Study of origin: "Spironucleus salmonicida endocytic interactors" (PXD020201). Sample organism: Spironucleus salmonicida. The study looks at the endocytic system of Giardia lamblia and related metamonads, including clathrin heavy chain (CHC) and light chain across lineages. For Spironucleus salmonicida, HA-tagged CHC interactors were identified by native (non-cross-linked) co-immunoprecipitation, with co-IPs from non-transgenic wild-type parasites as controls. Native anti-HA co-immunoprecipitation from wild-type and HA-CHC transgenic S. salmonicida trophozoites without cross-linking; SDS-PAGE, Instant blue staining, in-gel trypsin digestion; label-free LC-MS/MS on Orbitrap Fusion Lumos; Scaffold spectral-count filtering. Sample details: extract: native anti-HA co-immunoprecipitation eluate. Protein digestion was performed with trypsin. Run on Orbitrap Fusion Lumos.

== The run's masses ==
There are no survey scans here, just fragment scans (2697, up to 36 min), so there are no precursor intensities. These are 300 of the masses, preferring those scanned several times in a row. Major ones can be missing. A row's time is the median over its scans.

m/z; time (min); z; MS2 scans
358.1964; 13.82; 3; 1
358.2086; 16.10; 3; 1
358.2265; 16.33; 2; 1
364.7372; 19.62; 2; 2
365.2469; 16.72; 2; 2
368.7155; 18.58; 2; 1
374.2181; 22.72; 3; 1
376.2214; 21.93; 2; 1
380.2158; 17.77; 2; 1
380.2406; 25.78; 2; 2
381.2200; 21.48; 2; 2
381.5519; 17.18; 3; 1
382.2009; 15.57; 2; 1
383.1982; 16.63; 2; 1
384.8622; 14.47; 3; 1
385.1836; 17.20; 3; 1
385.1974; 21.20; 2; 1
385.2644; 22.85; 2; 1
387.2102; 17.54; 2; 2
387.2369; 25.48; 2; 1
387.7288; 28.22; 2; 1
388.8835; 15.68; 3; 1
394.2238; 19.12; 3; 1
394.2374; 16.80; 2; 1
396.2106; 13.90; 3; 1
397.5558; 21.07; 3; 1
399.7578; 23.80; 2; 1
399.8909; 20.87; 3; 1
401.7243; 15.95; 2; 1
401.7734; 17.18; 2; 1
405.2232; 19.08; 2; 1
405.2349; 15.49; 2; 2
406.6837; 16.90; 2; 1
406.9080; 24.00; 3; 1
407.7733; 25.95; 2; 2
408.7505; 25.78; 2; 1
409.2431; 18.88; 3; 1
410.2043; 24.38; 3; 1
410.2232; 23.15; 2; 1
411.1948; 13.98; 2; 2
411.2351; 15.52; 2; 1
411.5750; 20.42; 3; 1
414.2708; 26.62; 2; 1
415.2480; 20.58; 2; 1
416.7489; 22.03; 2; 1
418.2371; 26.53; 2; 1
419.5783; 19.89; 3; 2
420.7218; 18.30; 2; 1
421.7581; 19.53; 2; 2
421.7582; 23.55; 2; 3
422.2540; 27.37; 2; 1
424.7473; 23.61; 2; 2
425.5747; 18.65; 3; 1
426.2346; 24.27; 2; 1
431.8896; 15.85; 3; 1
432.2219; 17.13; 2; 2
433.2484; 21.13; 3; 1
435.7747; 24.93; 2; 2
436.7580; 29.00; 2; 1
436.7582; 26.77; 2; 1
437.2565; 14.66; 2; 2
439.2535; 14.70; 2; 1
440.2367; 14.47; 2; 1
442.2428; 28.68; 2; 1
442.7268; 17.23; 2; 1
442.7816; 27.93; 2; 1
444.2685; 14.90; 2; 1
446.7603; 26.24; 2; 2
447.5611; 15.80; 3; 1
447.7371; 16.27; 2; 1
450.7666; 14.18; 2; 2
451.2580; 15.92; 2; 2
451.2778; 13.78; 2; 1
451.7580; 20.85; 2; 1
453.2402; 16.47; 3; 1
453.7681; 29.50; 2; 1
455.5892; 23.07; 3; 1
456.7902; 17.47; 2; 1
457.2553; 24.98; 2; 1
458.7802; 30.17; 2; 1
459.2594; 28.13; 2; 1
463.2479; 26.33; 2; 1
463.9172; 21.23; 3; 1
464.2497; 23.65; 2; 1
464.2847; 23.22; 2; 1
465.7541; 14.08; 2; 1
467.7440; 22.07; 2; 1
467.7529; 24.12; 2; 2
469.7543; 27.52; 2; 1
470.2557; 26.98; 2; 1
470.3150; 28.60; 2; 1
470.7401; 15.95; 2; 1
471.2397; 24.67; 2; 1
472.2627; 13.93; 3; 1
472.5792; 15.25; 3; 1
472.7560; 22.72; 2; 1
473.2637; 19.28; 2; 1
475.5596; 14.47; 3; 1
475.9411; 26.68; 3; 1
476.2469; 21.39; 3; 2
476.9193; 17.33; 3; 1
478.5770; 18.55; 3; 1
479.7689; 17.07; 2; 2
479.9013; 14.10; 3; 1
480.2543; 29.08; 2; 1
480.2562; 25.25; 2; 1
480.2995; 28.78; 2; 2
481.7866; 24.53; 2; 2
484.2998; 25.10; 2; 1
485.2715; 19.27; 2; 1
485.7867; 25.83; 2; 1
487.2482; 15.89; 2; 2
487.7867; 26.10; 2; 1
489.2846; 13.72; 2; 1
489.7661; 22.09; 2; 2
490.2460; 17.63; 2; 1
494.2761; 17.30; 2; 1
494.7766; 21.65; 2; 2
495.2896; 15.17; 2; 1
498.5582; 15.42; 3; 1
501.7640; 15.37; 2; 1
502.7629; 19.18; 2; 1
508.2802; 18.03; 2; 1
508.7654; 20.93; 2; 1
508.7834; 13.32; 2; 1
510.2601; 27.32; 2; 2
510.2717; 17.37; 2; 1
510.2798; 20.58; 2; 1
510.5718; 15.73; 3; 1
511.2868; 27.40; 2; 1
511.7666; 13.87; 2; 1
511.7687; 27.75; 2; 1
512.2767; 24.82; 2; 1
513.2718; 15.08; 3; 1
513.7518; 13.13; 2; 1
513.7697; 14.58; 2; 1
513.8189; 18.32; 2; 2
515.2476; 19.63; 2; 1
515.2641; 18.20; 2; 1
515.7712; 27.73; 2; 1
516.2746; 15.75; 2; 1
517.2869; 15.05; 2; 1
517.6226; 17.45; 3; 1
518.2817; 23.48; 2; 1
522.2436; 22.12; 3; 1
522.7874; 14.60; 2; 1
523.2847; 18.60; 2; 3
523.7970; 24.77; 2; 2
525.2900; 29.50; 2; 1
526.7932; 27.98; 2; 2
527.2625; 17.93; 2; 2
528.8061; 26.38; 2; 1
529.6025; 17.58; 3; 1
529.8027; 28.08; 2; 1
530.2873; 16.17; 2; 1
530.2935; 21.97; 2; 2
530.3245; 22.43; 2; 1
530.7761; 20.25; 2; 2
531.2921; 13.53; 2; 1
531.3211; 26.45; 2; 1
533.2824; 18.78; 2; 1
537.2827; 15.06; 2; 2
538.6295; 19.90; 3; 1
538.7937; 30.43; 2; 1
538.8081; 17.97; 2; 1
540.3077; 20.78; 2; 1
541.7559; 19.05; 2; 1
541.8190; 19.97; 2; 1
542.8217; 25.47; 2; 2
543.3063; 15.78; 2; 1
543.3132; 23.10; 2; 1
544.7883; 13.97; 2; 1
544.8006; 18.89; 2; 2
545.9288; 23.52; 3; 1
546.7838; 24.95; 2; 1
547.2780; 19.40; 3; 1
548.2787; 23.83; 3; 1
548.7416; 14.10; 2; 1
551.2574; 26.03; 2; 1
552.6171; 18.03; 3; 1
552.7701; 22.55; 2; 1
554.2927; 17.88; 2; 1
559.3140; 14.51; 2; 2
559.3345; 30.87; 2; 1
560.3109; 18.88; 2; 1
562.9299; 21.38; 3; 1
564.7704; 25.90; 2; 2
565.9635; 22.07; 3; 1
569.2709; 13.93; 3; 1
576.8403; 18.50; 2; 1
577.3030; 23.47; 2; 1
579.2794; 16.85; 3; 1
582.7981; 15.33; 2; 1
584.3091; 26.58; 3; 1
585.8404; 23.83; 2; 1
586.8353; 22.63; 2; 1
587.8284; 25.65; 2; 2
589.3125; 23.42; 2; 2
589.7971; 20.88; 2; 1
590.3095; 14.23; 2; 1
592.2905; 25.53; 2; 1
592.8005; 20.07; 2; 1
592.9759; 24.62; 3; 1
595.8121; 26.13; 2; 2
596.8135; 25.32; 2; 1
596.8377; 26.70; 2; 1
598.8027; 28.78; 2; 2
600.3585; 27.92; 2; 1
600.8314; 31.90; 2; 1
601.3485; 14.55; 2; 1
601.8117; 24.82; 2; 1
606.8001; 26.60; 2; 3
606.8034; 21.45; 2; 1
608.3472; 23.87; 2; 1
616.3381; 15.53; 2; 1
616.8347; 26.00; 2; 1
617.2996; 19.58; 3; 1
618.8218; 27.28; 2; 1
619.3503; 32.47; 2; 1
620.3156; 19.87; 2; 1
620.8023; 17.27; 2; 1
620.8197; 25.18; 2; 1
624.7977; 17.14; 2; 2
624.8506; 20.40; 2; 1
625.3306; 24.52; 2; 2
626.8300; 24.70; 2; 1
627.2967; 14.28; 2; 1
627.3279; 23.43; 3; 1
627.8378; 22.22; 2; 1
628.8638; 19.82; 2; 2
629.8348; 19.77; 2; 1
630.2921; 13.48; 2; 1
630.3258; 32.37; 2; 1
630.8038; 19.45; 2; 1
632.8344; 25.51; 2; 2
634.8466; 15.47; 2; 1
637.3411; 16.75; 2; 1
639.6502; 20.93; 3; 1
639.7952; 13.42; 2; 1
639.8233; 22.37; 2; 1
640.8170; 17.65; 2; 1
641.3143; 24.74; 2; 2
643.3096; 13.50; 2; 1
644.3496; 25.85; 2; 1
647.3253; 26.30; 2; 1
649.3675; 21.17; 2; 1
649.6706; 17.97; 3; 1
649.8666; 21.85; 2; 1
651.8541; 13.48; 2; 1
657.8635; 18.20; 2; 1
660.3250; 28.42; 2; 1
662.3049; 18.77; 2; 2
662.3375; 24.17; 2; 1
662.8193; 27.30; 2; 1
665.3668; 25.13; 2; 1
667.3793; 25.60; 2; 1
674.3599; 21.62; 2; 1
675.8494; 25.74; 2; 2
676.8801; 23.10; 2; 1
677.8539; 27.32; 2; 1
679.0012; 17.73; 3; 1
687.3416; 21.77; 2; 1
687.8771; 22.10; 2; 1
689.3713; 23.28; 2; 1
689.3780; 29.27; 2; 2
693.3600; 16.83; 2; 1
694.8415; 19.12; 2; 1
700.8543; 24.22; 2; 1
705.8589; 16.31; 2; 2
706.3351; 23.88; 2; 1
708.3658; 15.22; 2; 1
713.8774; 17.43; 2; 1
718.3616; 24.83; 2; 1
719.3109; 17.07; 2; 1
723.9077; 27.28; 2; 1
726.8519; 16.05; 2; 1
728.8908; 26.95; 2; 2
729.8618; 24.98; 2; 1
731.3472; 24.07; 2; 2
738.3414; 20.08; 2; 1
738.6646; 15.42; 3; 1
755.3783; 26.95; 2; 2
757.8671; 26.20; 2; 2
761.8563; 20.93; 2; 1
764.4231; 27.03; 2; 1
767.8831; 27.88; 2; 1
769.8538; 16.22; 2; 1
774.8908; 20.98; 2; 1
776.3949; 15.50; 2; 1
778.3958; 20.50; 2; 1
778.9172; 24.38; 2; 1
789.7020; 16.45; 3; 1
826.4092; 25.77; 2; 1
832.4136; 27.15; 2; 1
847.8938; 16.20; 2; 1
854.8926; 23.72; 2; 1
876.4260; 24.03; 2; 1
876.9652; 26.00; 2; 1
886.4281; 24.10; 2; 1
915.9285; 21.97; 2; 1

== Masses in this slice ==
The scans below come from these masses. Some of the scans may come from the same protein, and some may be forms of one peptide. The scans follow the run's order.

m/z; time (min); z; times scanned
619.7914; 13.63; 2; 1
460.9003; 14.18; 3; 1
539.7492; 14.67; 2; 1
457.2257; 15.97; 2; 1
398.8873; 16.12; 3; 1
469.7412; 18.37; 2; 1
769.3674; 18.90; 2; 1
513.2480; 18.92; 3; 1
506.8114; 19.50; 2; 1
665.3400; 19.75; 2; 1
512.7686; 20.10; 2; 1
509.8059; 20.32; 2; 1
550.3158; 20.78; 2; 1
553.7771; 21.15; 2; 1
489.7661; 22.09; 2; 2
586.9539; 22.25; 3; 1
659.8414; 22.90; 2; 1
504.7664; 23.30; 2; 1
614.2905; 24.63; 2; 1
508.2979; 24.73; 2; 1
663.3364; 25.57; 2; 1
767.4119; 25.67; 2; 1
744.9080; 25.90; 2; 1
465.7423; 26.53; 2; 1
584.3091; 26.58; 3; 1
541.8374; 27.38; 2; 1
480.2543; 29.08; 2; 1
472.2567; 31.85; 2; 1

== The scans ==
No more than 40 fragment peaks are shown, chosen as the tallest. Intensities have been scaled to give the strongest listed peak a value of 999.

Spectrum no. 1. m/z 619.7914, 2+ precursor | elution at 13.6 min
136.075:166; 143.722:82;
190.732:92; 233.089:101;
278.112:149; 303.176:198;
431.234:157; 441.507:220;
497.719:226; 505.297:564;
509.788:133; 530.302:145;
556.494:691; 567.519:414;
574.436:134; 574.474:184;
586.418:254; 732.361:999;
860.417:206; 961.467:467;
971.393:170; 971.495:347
Likeliest peptide: YNTQSDVQQR (0.99)
Protein: Uncharacterized protein (SS50377_12286, V6M2V1)
Annotated peaks:
136.075,imm(Y)
278.112,b2
303.176,y2
431.234,y3
530.302,y4
732.361,y6
860.417,y7
961.467,y8

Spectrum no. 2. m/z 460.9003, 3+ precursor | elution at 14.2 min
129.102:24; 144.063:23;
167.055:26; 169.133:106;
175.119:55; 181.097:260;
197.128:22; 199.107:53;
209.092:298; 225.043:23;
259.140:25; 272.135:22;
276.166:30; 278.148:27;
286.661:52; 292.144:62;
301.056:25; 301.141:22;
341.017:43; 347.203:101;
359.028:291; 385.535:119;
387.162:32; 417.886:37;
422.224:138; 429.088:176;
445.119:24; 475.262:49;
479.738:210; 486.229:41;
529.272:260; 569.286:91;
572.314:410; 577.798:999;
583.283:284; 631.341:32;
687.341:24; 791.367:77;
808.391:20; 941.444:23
Likeliest peptide: EPPVDRDPQATR (0.99)
Protein: Uncharacterized protein (SS50377_12664, V6LSD0)
Annotated peaks:
169.133,internal PV-CO
175.119,y1
197.128,internal PV
199.107,a2
209.092,b2-H2O
259.140,y2-NH3
272.135,internal DR
276.166,y2
278.148,y5-NH3++
286.661,y5++
347.203,y3
385.535,y10+++
387.162,internal DRD
417.886,y11+++
422.224,y7++
475.262,y4
479.738,y8++
486.229,internal VDRD
529.272,y9++
569.286,y10-NH3++
572.314,y5
577.798,y10++
583.283,internal PVDRD
687.341,y6
791.367,b7-H2O
941.444,y8-NH3

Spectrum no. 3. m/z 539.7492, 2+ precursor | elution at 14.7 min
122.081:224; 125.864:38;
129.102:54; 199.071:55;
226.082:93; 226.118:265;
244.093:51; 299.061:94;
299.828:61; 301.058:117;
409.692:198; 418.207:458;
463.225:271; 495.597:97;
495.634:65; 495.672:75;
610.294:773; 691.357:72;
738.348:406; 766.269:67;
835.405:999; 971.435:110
Likeliest peptide: ENPQFNSSR (0.99)
Protein: Uncharacterized protein (SS50377_15494, V6LL83)
Annotated peaks:
226.082,b2-H2O
226.118,internal PQ
244.093,b2
409.692,y7-NH3++
418.207,y7++
463.225,y4
610.294,y5
738.348,y6
835.405,y7

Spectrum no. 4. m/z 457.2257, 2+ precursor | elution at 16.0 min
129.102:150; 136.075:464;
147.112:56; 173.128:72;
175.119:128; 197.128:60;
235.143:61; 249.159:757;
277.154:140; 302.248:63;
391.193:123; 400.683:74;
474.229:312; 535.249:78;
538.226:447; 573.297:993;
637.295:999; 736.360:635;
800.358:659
Likeliest peptide: IYVM(ox)SER (0.99)
Protein: Uncharacterized protein (SS50377_15494, V6LL83)
Annotated peaks:
136.075,imm(Y)
175.119,y1
249.159,a2
277.154,b2
391.193,y3
400.683,y6++
474.229,y4-CH4SO
538.226,y4
573.297,y5-CH4SO
637.295,y5
736.360,y6-CH4SO
800.358,y6

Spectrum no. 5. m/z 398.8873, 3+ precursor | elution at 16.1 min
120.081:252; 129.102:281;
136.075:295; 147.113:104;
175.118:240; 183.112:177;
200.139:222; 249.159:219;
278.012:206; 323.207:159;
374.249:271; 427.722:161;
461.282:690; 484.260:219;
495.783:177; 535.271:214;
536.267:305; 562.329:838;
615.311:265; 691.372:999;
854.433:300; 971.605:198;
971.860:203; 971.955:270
Likeliest peptide: QVLYETSAKR (0.99)
Protein: Mitotic control protein dis3 (SS50377_14044, V6LYZ5)
Annotated peaks:
136.075,imm(Y)
175.118,y1
200.139,a2
323.207,b3-H2O
374.249,y3
427.722,y7++
461.282,y4
484.260,y8++
562.329,y5
615.311,b5-H2O
691.372,y6
854.433,y7

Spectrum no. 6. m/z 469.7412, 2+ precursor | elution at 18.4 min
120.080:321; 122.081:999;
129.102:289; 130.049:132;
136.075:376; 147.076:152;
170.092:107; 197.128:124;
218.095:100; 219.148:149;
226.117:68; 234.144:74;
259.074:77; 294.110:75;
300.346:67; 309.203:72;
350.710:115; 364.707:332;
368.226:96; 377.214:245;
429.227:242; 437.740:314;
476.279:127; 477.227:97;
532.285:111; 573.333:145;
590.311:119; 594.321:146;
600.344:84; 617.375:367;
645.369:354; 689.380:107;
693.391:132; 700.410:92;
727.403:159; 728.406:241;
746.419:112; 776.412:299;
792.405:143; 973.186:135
Likeliest peptide: FVRELM(ox)Q (0.95)
Protein: E3 ubiquitin-protein ligase (SS50377_22872, A0A9P8LVU0)
Annotated peaks:
120.080,imm(F)
130.049,y1-NH3
147.076,y1
219.148,a2
294.110,y2
437.740,precursor-CH4SO++
532.285,b4
617.375,a5
645.369,b5
727.403,y6-CH4SO
728.406,b6-CH4SO
792.405,b6

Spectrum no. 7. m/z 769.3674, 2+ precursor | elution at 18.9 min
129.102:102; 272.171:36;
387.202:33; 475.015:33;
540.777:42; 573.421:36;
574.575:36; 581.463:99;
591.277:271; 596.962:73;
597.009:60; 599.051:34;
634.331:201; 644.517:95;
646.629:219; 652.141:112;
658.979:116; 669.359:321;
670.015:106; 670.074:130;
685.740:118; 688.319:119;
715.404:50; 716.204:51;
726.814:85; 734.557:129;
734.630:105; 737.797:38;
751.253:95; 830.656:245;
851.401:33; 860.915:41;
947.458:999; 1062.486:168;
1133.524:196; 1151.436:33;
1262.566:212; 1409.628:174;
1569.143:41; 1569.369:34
Likeliest peptide: KFEADPTDQYAPR (0.99)
Protein: Uncharacterized protein (SS50377_12664, V6LSD0)
Annotated peaks:
272.171,y2
387.202,b3-H2O
591.277,b5
634.331,y5
947.458,y8
1062.486,y9
1133.524,y10
1262.566,y11
1409.628,y12

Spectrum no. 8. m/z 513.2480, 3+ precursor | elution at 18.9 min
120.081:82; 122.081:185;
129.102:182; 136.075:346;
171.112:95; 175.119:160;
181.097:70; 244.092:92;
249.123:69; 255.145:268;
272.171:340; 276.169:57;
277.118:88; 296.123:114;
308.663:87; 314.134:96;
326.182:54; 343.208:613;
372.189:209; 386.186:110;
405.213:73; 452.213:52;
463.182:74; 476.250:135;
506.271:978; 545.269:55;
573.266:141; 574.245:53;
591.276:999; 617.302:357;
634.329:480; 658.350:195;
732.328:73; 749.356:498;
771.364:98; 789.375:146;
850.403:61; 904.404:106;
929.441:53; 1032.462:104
Same neutral mass as scan 7, at another charge and at about the same time. Recurring here: that scan's b5, y2 and y5.
Likeliest peptide: KFEADPTDQYAPR (0.99)
Protein: Uncharacterized protein (SS50377_12664, V6LSD0)
Annotated peaks:
120.081,imm(F)
136.075,imm(Y)
175.119,y1
244.092,internal DQ
249.123,internal FE-CO
255.145,y2-NH3
272.171,y2
276.169,b2
277.118,internal FE
296.123,internal DPT-H2O
314.134,internal DPT
326.182,y3-NH3
343.208,y3
386.186,b7-H2O++
405.213,b3
463.182,internal FEAD
476.250,b4
506.271,y4
573.266,b5-H2O
574.245,b5-NH3
591.276,b5
617.302,y5-NH3
634.329,y5
732.328,y6-NH3
749.356,y6
771.364,b7-H2O
789.375,b7
850.403,y7
904.404,b8
929.441,y8-H2O
1032.462,b9

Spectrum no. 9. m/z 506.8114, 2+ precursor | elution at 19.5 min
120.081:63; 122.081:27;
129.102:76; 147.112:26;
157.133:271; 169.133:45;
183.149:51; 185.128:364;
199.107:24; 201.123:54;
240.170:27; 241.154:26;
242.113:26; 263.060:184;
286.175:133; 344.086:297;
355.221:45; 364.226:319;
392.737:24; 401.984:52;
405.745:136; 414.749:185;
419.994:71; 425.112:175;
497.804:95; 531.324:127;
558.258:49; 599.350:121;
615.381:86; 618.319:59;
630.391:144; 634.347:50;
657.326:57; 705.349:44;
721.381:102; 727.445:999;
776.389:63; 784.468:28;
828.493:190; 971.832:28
Likeliest peptide: ALTPVLRDK (0.99)
Protein: Uncharacterized protein (SS50377_12664, V6LSD0)
Annotated peaks:
129.102,y1-H2O
147.112,y1
157.133,a2
185.128,b2
199.107,internal TP
286.175,b3
355.221,y6-H2O++
364.226,y6++
405.745,y7-H2O++
414.749,y7++
497.804,precursor-H2O++
531.324,y4
630.391,y5
727.445,y6
828.493,y7

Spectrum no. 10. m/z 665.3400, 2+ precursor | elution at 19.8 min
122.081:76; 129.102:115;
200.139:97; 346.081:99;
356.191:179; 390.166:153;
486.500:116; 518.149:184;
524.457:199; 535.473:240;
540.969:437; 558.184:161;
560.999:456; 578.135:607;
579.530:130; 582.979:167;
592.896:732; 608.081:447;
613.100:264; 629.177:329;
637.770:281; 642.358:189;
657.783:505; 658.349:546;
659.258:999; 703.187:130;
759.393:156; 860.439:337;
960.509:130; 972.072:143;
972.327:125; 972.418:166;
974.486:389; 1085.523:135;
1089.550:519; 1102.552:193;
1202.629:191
Likeliest peptide: NLQNTTPDLSAR (0.90)
Protein: phenylalanine--tRNA ligase (SS50377_12278, V6LSD9)
Annotated peaks:
200.139,a2
356.191,b3
658.349,y6
759.393,y7
860.439,y8
974.486,y9
1085.523,y10-NH3
1102.552,y10

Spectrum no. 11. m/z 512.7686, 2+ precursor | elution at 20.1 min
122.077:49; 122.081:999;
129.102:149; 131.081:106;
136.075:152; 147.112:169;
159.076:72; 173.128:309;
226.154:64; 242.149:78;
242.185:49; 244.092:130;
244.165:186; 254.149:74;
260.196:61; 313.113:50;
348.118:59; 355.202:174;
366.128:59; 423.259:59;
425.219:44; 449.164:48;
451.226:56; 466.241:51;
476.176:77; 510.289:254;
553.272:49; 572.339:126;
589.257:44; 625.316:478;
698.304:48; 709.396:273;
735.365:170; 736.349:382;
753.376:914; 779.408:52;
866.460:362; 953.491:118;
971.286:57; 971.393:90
Likeliest peptide: ASIQDSYIK (0.99)
Protein: Uncharacterized protein (SS50377_15494, V6LL83)
Annotated peaks:
129.102,y1-H2O
131.081,a2
136.075,imm(Y)
147.112,y1
159.076,b2
242.149,internal IQ
242.185,y2-H2O
244.092,internal QD
244.165,a3
254.149,b3-H2O
260.196,y2
348.118,internal DSY-H2O
366.128,internal DSY
423.259,y3
425.219,y7-NH3++
510.289,y4
625.316,y5
735.365,y6-H2O
736.349,y6-NH3
753.376,y6
866.460,y7
953.491,y8

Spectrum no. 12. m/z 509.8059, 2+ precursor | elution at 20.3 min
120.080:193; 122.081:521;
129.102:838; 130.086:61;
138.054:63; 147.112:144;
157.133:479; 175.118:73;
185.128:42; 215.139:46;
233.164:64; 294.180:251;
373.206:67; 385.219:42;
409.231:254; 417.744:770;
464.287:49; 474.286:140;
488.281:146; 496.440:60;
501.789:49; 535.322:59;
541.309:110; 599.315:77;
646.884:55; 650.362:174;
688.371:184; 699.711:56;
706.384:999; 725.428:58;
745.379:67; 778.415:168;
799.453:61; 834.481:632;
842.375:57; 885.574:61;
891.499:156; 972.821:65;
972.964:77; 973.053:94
Likeliest peptide: ALKGNAGLFK (0.99)
Protein: Uncharacterized protein (SS50377_12664, V6LSD0)
Annotated peaks:
120.080,imm(F)
129.102,y1-H2O
130.086,y1-NH3
147.112,y1
157.133,a2
185.128,b2
294.180,y2
409.231,y8-NH3++
417.744,y8++
464.287,y4
474.286,y9++
535.322,y5
706.384,y7
725.428,b8
834.481,y8

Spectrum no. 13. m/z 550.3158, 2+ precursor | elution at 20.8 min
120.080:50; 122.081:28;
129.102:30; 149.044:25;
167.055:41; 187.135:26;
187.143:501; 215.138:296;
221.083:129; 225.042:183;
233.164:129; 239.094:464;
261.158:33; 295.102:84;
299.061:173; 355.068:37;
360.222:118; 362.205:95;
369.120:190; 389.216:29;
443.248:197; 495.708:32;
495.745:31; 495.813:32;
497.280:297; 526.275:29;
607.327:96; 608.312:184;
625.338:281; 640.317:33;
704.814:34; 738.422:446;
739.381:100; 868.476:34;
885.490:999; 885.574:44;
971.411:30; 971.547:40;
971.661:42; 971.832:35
Likeliest peptide: TLFIQHGGVK (0.99)
Protein: Uncharacterized protein (SS50377_12664, V6LSD0)
Annotated peaks:
120.080,imm(F)
129.102,y1-H2O
187.143,a2
215.138,b2
233.164,internal LF-CO
261.158,internal LF
360.222,y4
362.205,b3
389.216,internal FIQ
443.248,y8++
497.280,y5
526.275,internal FIQH
608.312,y6-NH3
625.338,y6
738.422,y7
885.490,y8

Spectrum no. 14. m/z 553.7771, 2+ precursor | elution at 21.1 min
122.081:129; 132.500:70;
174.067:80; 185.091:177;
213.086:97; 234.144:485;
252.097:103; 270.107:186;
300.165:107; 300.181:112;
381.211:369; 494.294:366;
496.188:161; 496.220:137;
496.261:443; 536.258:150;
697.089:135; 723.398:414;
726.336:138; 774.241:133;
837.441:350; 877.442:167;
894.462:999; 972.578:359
Likeliest peptide: DPGNTQLFSK (0.99)
Protein: Uncharacterized protein (SS50377_12664, V6LSD0)
Annotated peaks:
185.091,a2
213.086,b2
234.144,y2
252.097,b3-H2O
270.107,b3
381.211,y3
494.294,y4
496.261,y9++
723.398,y6
726.336,b7
837.441,y7
877.442,y8-NH3
894.462,y8

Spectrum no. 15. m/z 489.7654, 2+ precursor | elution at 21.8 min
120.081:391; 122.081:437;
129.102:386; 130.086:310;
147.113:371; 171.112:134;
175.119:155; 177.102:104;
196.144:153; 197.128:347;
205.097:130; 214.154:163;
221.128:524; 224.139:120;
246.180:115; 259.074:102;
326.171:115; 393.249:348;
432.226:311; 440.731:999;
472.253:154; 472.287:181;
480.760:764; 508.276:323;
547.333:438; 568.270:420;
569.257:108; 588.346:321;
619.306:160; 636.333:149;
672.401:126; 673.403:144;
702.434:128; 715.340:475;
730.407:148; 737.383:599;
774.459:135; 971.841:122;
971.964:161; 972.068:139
Likeliest peptide: QLTQDFVK (0.99)
Protein: Mitotic control protein dis3 (SS50377_14044, V6LYZ5)
Annotated peaks:
120.081,imm(F)
129.102,y1-H2O
130.086,y1-NH3
147.113,y1
214.154,a2
224.139,b2-H2O
246.180,y2
326.171,b3-NH3
393.249,y3
480.760,precursor-H2O++
508.276,y4
568.270,b5-H2O
569.257,b5-NH3
619.306,y5-NH3
636.333,y5
715.340,b6-H2O
737.383,y6

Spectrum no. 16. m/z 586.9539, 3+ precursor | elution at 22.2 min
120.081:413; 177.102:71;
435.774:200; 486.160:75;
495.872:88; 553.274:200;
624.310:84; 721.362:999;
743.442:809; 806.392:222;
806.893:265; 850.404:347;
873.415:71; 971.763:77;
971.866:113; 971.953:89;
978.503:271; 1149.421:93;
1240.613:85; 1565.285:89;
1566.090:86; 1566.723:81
Likeliest peptide: FGSEVNFKEPAYSQR (0.90)
Protein: Uncharacterized protein (SS50377_12664, V6LSD0)
Annotated peaks:
120.081,imm(F)
177.102,a2
553.274,y4
624.310,y5
721.362,y6
806.392,y14++
806.893,y14++ isotope
850.404,y7
978.503,y8
1566.723,b14-H2O

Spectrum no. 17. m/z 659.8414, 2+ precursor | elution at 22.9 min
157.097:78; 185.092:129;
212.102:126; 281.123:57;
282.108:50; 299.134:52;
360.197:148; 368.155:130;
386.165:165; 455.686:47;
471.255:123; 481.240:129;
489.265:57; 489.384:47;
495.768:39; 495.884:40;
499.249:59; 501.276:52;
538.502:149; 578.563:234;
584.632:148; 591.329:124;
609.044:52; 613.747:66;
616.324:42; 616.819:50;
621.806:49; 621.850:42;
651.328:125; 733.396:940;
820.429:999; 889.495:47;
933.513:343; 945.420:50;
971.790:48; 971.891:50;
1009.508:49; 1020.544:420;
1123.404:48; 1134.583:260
Likeliest peptide: SPNSLSPYIGQR (0.99)
Protein: Mitotic control protein dis3 (SS50377_14044, V6LYZ5)
Annotated peaks:
157.097,a2
185.092,b2
212.102,internal PN
281.123,b3-H2O
282.108,b3-NH3
299.134,b3
360.197,y3
368.155,b4-H2O
386.165,b4
471.255,a5
481.240,b5-H2O
499.249,b5
616.324,y11++
651.328,precursor-NH3++
733.396,y6
820.429,y7
933.513,y8
1020.544,y9
1134.583,y10

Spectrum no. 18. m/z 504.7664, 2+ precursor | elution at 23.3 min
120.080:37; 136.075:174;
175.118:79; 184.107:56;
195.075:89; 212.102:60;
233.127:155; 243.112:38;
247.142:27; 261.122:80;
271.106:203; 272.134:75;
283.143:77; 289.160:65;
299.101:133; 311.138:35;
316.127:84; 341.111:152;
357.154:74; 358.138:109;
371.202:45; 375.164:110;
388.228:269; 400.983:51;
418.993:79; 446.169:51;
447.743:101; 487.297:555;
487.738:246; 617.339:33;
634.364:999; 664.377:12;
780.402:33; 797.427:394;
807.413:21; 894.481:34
Likeliest peptide: NPYFVVNR (0.99)
Protein: Uncharacterized protein (SS50377_12664, V6LSD0)
Annotated peaks:
120.080,imm(F)
136.075,imm(Y)
175.118,y1
184.107,a2
195.075,b2-NH3
212.102,b2
233.127,internal PY-CO
247.142,internal FV
261.122,internal PY
272.134,y2-NH3
283.143,internal YF-CO
289.160,y2
311.138,internal YF
357.154,b3-H2O
358.138,b3-NH3
371.202,y3-NH3
375.164,b3
388.228,y3
447.743,y7++
487.297,y4
617.339,y5-NH3
634.364,y5
780.402,y6-NH3
797.427,y6
894.481,y7

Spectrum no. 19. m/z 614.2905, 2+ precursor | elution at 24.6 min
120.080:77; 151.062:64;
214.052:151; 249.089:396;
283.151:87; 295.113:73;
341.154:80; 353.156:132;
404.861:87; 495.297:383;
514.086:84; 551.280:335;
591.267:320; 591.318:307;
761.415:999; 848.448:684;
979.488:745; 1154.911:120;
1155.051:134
Likeliest peptide: TM(ox)MSPLFQEK (0.90)
Protein: Uncharacterized protein (SS50377_15494, V6LL83)
Annotated peaks:
120.080,imm(F)
249.089,b2
551.280,y4
761.415,y6
848.448,y7
979.488,y8

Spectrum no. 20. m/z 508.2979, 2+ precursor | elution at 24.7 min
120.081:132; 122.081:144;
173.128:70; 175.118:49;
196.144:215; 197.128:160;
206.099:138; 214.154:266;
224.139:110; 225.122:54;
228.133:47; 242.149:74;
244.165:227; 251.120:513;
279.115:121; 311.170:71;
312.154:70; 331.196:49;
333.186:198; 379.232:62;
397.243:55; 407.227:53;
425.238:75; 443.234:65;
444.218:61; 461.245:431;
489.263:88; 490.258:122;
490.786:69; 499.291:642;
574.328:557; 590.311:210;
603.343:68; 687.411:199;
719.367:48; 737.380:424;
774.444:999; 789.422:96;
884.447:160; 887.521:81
Likeliest peptide: QLSLLQTGR (0.99)
Protein: Uncharacterized protein (SS50377_12664, V6LSD0)
Annotated peaks:
175.118,y1
214.154,a2
224.139,b2-H2O
225.122,b2-NH3
242.149,b2
311.170,b3-H2O
312.154,b3-NH3
333.186,y3
425.238,b4-NH3
443.234,y4-H2O
444.218,y4-NH3
461.245,y4
499.291,precursor-H2O++
574.328,y5
687.411,y6
774.444,y7
887.521,y8
Likely also present: MFFTASSPK, charge 2, m/z 508.25; its peaks: y2 244.165, b2 279.115, y3 331.196, y5 489.263, y6 590.311, y7 737.380, y8 884.447

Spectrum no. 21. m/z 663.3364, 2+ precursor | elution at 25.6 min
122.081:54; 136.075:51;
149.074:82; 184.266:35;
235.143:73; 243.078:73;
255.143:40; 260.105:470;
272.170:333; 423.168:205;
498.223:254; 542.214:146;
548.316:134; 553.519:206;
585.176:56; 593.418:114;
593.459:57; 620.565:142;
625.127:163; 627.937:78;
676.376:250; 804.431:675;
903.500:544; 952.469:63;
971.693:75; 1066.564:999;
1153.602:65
Likeliest peptide: MQYVQQYLPR (0.99)
Protein: Uncharacterized protein (SS50377_12664, V6LSD0)
Annotated peaks:
136.075,imm(Y)
243.078,b2-NH3
255.143,y2-NH3
260.105,b2
272.170,y2
423.168,b3
548.316,y4
676.376,y5
804.431,y6
903.500,y7
1066.564,y8

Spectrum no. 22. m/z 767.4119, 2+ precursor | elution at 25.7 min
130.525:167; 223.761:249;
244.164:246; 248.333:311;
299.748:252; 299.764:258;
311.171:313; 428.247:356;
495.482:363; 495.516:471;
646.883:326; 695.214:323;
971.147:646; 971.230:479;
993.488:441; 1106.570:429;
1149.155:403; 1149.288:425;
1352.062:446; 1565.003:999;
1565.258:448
Likeliest peptide: VTQVIQEITYDPK (0.90)
Protein: E3 ubiquitin-protein ligase (SS50377_22872, A0A9P8LVU0)
Annotated peaks:
244.164,y2
311.171,b3-H2O
428.247,b4
993.488,y8
1106.570,y9

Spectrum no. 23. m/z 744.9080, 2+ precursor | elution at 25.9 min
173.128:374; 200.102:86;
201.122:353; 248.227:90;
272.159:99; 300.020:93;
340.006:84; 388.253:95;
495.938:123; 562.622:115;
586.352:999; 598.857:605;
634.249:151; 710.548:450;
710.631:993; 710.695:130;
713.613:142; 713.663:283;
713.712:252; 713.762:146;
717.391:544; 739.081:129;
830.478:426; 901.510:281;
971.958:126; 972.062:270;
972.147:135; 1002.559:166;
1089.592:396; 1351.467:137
Likeliest peptide: SIAQSTAIMPTLQK (0.99)
Protein: Uncharacterized protein (SS50377_15494, V6LL83)
Annotated peaks:
173.128,a2
200.102,internal AQ
201.122,b2
272.159,b3
388.253,y3
586.352,y5
717.391,y6
830.478,y7
901.510,y8
1002.559,y9
1089.592,y10

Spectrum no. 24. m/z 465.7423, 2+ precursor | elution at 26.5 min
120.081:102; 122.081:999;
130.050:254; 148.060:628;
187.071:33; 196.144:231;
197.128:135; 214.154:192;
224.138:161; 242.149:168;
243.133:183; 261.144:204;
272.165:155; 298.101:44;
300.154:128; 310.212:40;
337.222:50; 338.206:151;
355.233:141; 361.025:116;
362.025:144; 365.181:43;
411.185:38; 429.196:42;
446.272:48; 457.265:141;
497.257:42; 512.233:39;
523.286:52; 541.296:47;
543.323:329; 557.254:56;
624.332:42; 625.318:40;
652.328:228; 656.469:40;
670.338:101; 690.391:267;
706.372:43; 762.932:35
Likeliest peptide: QLLEGELE (0.99)
Protein: Uncharacterized protein (SS50377_12664, V6LSD0)
Annotated peaks:
130.050,y1-H2O
148.060,y1
187.071,internal EG
214.154,a2
224.138,b2-H2O
242.149,b2
243.133,y2-H2O
261.144,y2
300.154,internal LEG
337.222,b3-H2O
338.206,b3-NH3
355.233,b3
429.196,y4-H2O
523.286,b5-H2O
541.296,b5
652.328,b6-H2O
670.338,b6

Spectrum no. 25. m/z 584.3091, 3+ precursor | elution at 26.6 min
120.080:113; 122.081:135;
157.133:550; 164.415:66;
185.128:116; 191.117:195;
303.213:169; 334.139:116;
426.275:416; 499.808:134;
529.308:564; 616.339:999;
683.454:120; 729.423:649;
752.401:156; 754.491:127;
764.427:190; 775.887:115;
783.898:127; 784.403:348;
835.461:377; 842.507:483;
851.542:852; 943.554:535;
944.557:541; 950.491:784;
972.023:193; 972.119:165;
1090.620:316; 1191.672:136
Likeliest peptide: AINNM(ox)TFTLLSPEKR (0.99)
Protein: Uncharacterized protein (SS50377_12664, V6LSD0)
Annotated peaks:
120.080,imm(F)
157.133,a2
185.128,b2
303.213,y2
529.308,y4
616.339,y5
729.423,y6
783.898,y13++
842.507,y7
943.554,y8
944.557,y8 isotope
1090.620,y9
1191.672,y10
Likely also present: AFDAGAQFTLK, charge 2, m/z 584.80; its peaks: b3 334.139, y7 764.427, y8 835.461, y9 950.491

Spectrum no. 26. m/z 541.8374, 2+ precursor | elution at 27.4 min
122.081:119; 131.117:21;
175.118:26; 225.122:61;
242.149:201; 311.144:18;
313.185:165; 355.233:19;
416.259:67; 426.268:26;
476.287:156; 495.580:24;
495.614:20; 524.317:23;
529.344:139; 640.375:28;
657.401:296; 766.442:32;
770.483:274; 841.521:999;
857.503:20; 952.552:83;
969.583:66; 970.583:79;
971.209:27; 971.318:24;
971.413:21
Likeliest peptide: IQAIQLLQR (0.99)
Protein: Uncharacterized protein (SS50377_12664, V6LSD0)
Annotated peaks:
175.118,y1
225.122,b2-NH3
242.149,b2
313.185,b3
355.233,internal IQL
416.259,y3
426.268,b4
529.344,y4
640.375,y5-NH3
657.401,y5
770.483,y6
841.521,y7
952.552,y8-NH3
969.583,y8
970.583,y8 isotope

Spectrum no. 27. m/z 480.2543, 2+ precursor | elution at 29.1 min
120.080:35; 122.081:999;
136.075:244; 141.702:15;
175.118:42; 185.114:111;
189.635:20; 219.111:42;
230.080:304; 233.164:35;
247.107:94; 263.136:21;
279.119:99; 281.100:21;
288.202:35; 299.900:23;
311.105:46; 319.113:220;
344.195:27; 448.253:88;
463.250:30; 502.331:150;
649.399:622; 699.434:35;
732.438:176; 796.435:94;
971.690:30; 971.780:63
Likeliest peptide: YM(ox)FTLLR (0.99)
Protein: Uncharacterized protein (SS50377_12664, V6LSD0)
Annotated peaks:
120.080,imm(F)
136.075,imm(Y)
175.118,y1
247.107,b2-CH4SO
288.202,y2
311.105,b2
448.253,precursor-CH4SO++
502.331,y4
649.399,y5
732.438,y6-CH4SO
796.435,y6

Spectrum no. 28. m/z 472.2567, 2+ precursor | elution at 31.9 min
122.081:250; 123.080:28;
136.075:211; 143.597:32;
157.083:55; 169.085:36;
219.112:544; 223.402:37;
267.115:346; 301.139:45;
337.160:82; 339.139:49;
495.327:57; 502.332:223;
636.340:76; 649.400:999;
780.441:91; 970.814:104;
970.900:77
Compared with scan 27, the neutral mass is about 16.00 Da lighter. The peaks in common include that scan's y4 and y5. Moved by the same mass: that scan's y6 to 780.441.
Likeliest peptide: YMFTLLR (0.98)
Protein: Uncharacterized protein (SS50377_12664, V6LSD0)
Annotated peaks:
136.075,imm(Y)
267.115,a2
502.332,y4
649.400,y5
780.441,y6

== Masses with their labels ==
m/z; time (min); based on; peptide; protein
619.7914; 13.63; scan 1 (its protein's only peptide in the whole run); YNTQSDVQQR; Uncharacterized protein (V6M2V1) (rests on one peptide)
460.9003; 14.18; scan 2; EPPVDRDPQATR; Uncharacterized protein (V6LSD0)
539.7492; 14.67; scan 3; ENPQFNSSR; Uncharacterized protein (V6LL83)
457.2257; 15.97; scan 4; IYVM(ox)SER; Uncharacterized protein (V6LL83)
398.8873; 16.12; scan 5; QVLYETSAKR; Mitotic control protein dis3 (V6LYZ5)
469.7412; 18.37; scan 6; FVRELM(ox)Q; E3 ubiquitin-protein ligase (A0A9P8LVU0)
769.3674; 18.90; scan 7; KFEADPTDQYAPR; Uncharacterized protein (V6LSD0)
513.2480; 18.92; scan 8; KFEADPTDQYAPR; Uncharacterized protein (V6LSD0)
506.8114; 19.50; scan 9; ALTPVLRDK; Uncharacterized protein (V6LSD0)
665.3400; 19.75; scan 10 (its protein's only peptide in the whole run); NLQNTTPDLSAR; phenylalanine--tRNA ligase (V6LSD9) (rests on one peptide)
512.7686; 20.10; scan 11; ASIQDSYIK; Uncharacterized protein (V6LL83)
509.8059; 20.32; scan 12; ALKGNAGLFK; Uncharacterized protein (V6LSD0)
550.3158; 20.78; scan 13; TLFIQHGGVK; Uncharacterized protein (V6LSD0)
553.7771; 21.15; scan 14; DPGNTQLFSK; Uncharacterized protein (V6LSD0)
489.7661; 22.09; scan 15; QLTQDFVK; Mitotic control protein dis3 (V6LYZ5)
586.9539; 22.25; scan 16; FGSEVNFKEPAYSQR; Uncharacterized protein (V6LSD0)
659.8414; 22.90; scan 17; SPNSLSPYIGQR; Mitotic control protein dis3 (V6LYZ5)
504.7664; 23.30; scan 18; NPYFVVNR; Uncharacterized protein (V6LSD0)
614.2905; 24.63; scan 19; TM(ox)MSPLFQEK; Uncharacterized protein (V6LL83)
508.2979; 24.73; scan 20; QLSLLQTGR; Uncharacterized protein (V6LSD0)
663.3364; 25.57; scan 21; MQYVQQYLPR; Uncharacterized protein (V6LSD0)
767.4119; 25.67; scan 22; VTQVIQEITYDPK; E3 ubiquitin-protein ligase (A0A9P8LVU0)
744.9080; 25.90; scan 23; SIAQSTAIMPTLQK; Uncharacterized protein (V6LL83)
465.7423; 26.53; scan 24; QLLEGELE; Uncharacterized protein (V6LSD0)
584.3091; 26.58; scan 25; AINNM(ox)TFTLLSPEKR; Uncharacterized protein (V6LSD0)
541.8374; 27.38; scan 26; IQAIQLLQR; Uncharacterized protein (V6LSD0)
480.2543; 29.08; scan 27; YM(ox)FTLLR; Uncharacterized protein (V6LSD0)
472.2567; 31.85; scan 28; YMFTLLR; Uncharacterized protein (V6LSD0)

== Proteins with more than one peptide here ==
- Scans 2, 7, 8, 9, 12, 13, 14, 16, 18, 20, 21, 24, 25, 26, 27 and 28: 14 peptides of Uncharacterized protein (SS50377_12664, V6LSD0). These scans cover residues 47-56, 89-98, 103-127, 205-213, 307-315, 494-503, 546-552, 565-573, 597-609, 743-777 and 998-1005 of its 1005 residues.
- Scans 3, 4, 11, 19 and 23: 5 peptides of Uncharacterized protein (SS50377_15494, V6LL83). These scans cover residues 255-261, 349-358, 527-549 and 725-733 of its 868 residues.
- Scans 5, 15 and 17: 3 peptides of Mitotic control protein dis3 (SS50377_14044, V6LYZ5). These scans cover residues 10-19, 351-362 and 480-487 of its 943 residues.
- Scans 6 and 22: 2 peptides of E3 ubiquitin-protein ligase (SS50377_22872, A0A9P8LVU0). These scans cover residues 524-536 and 1523-1529 of its 1529 residues.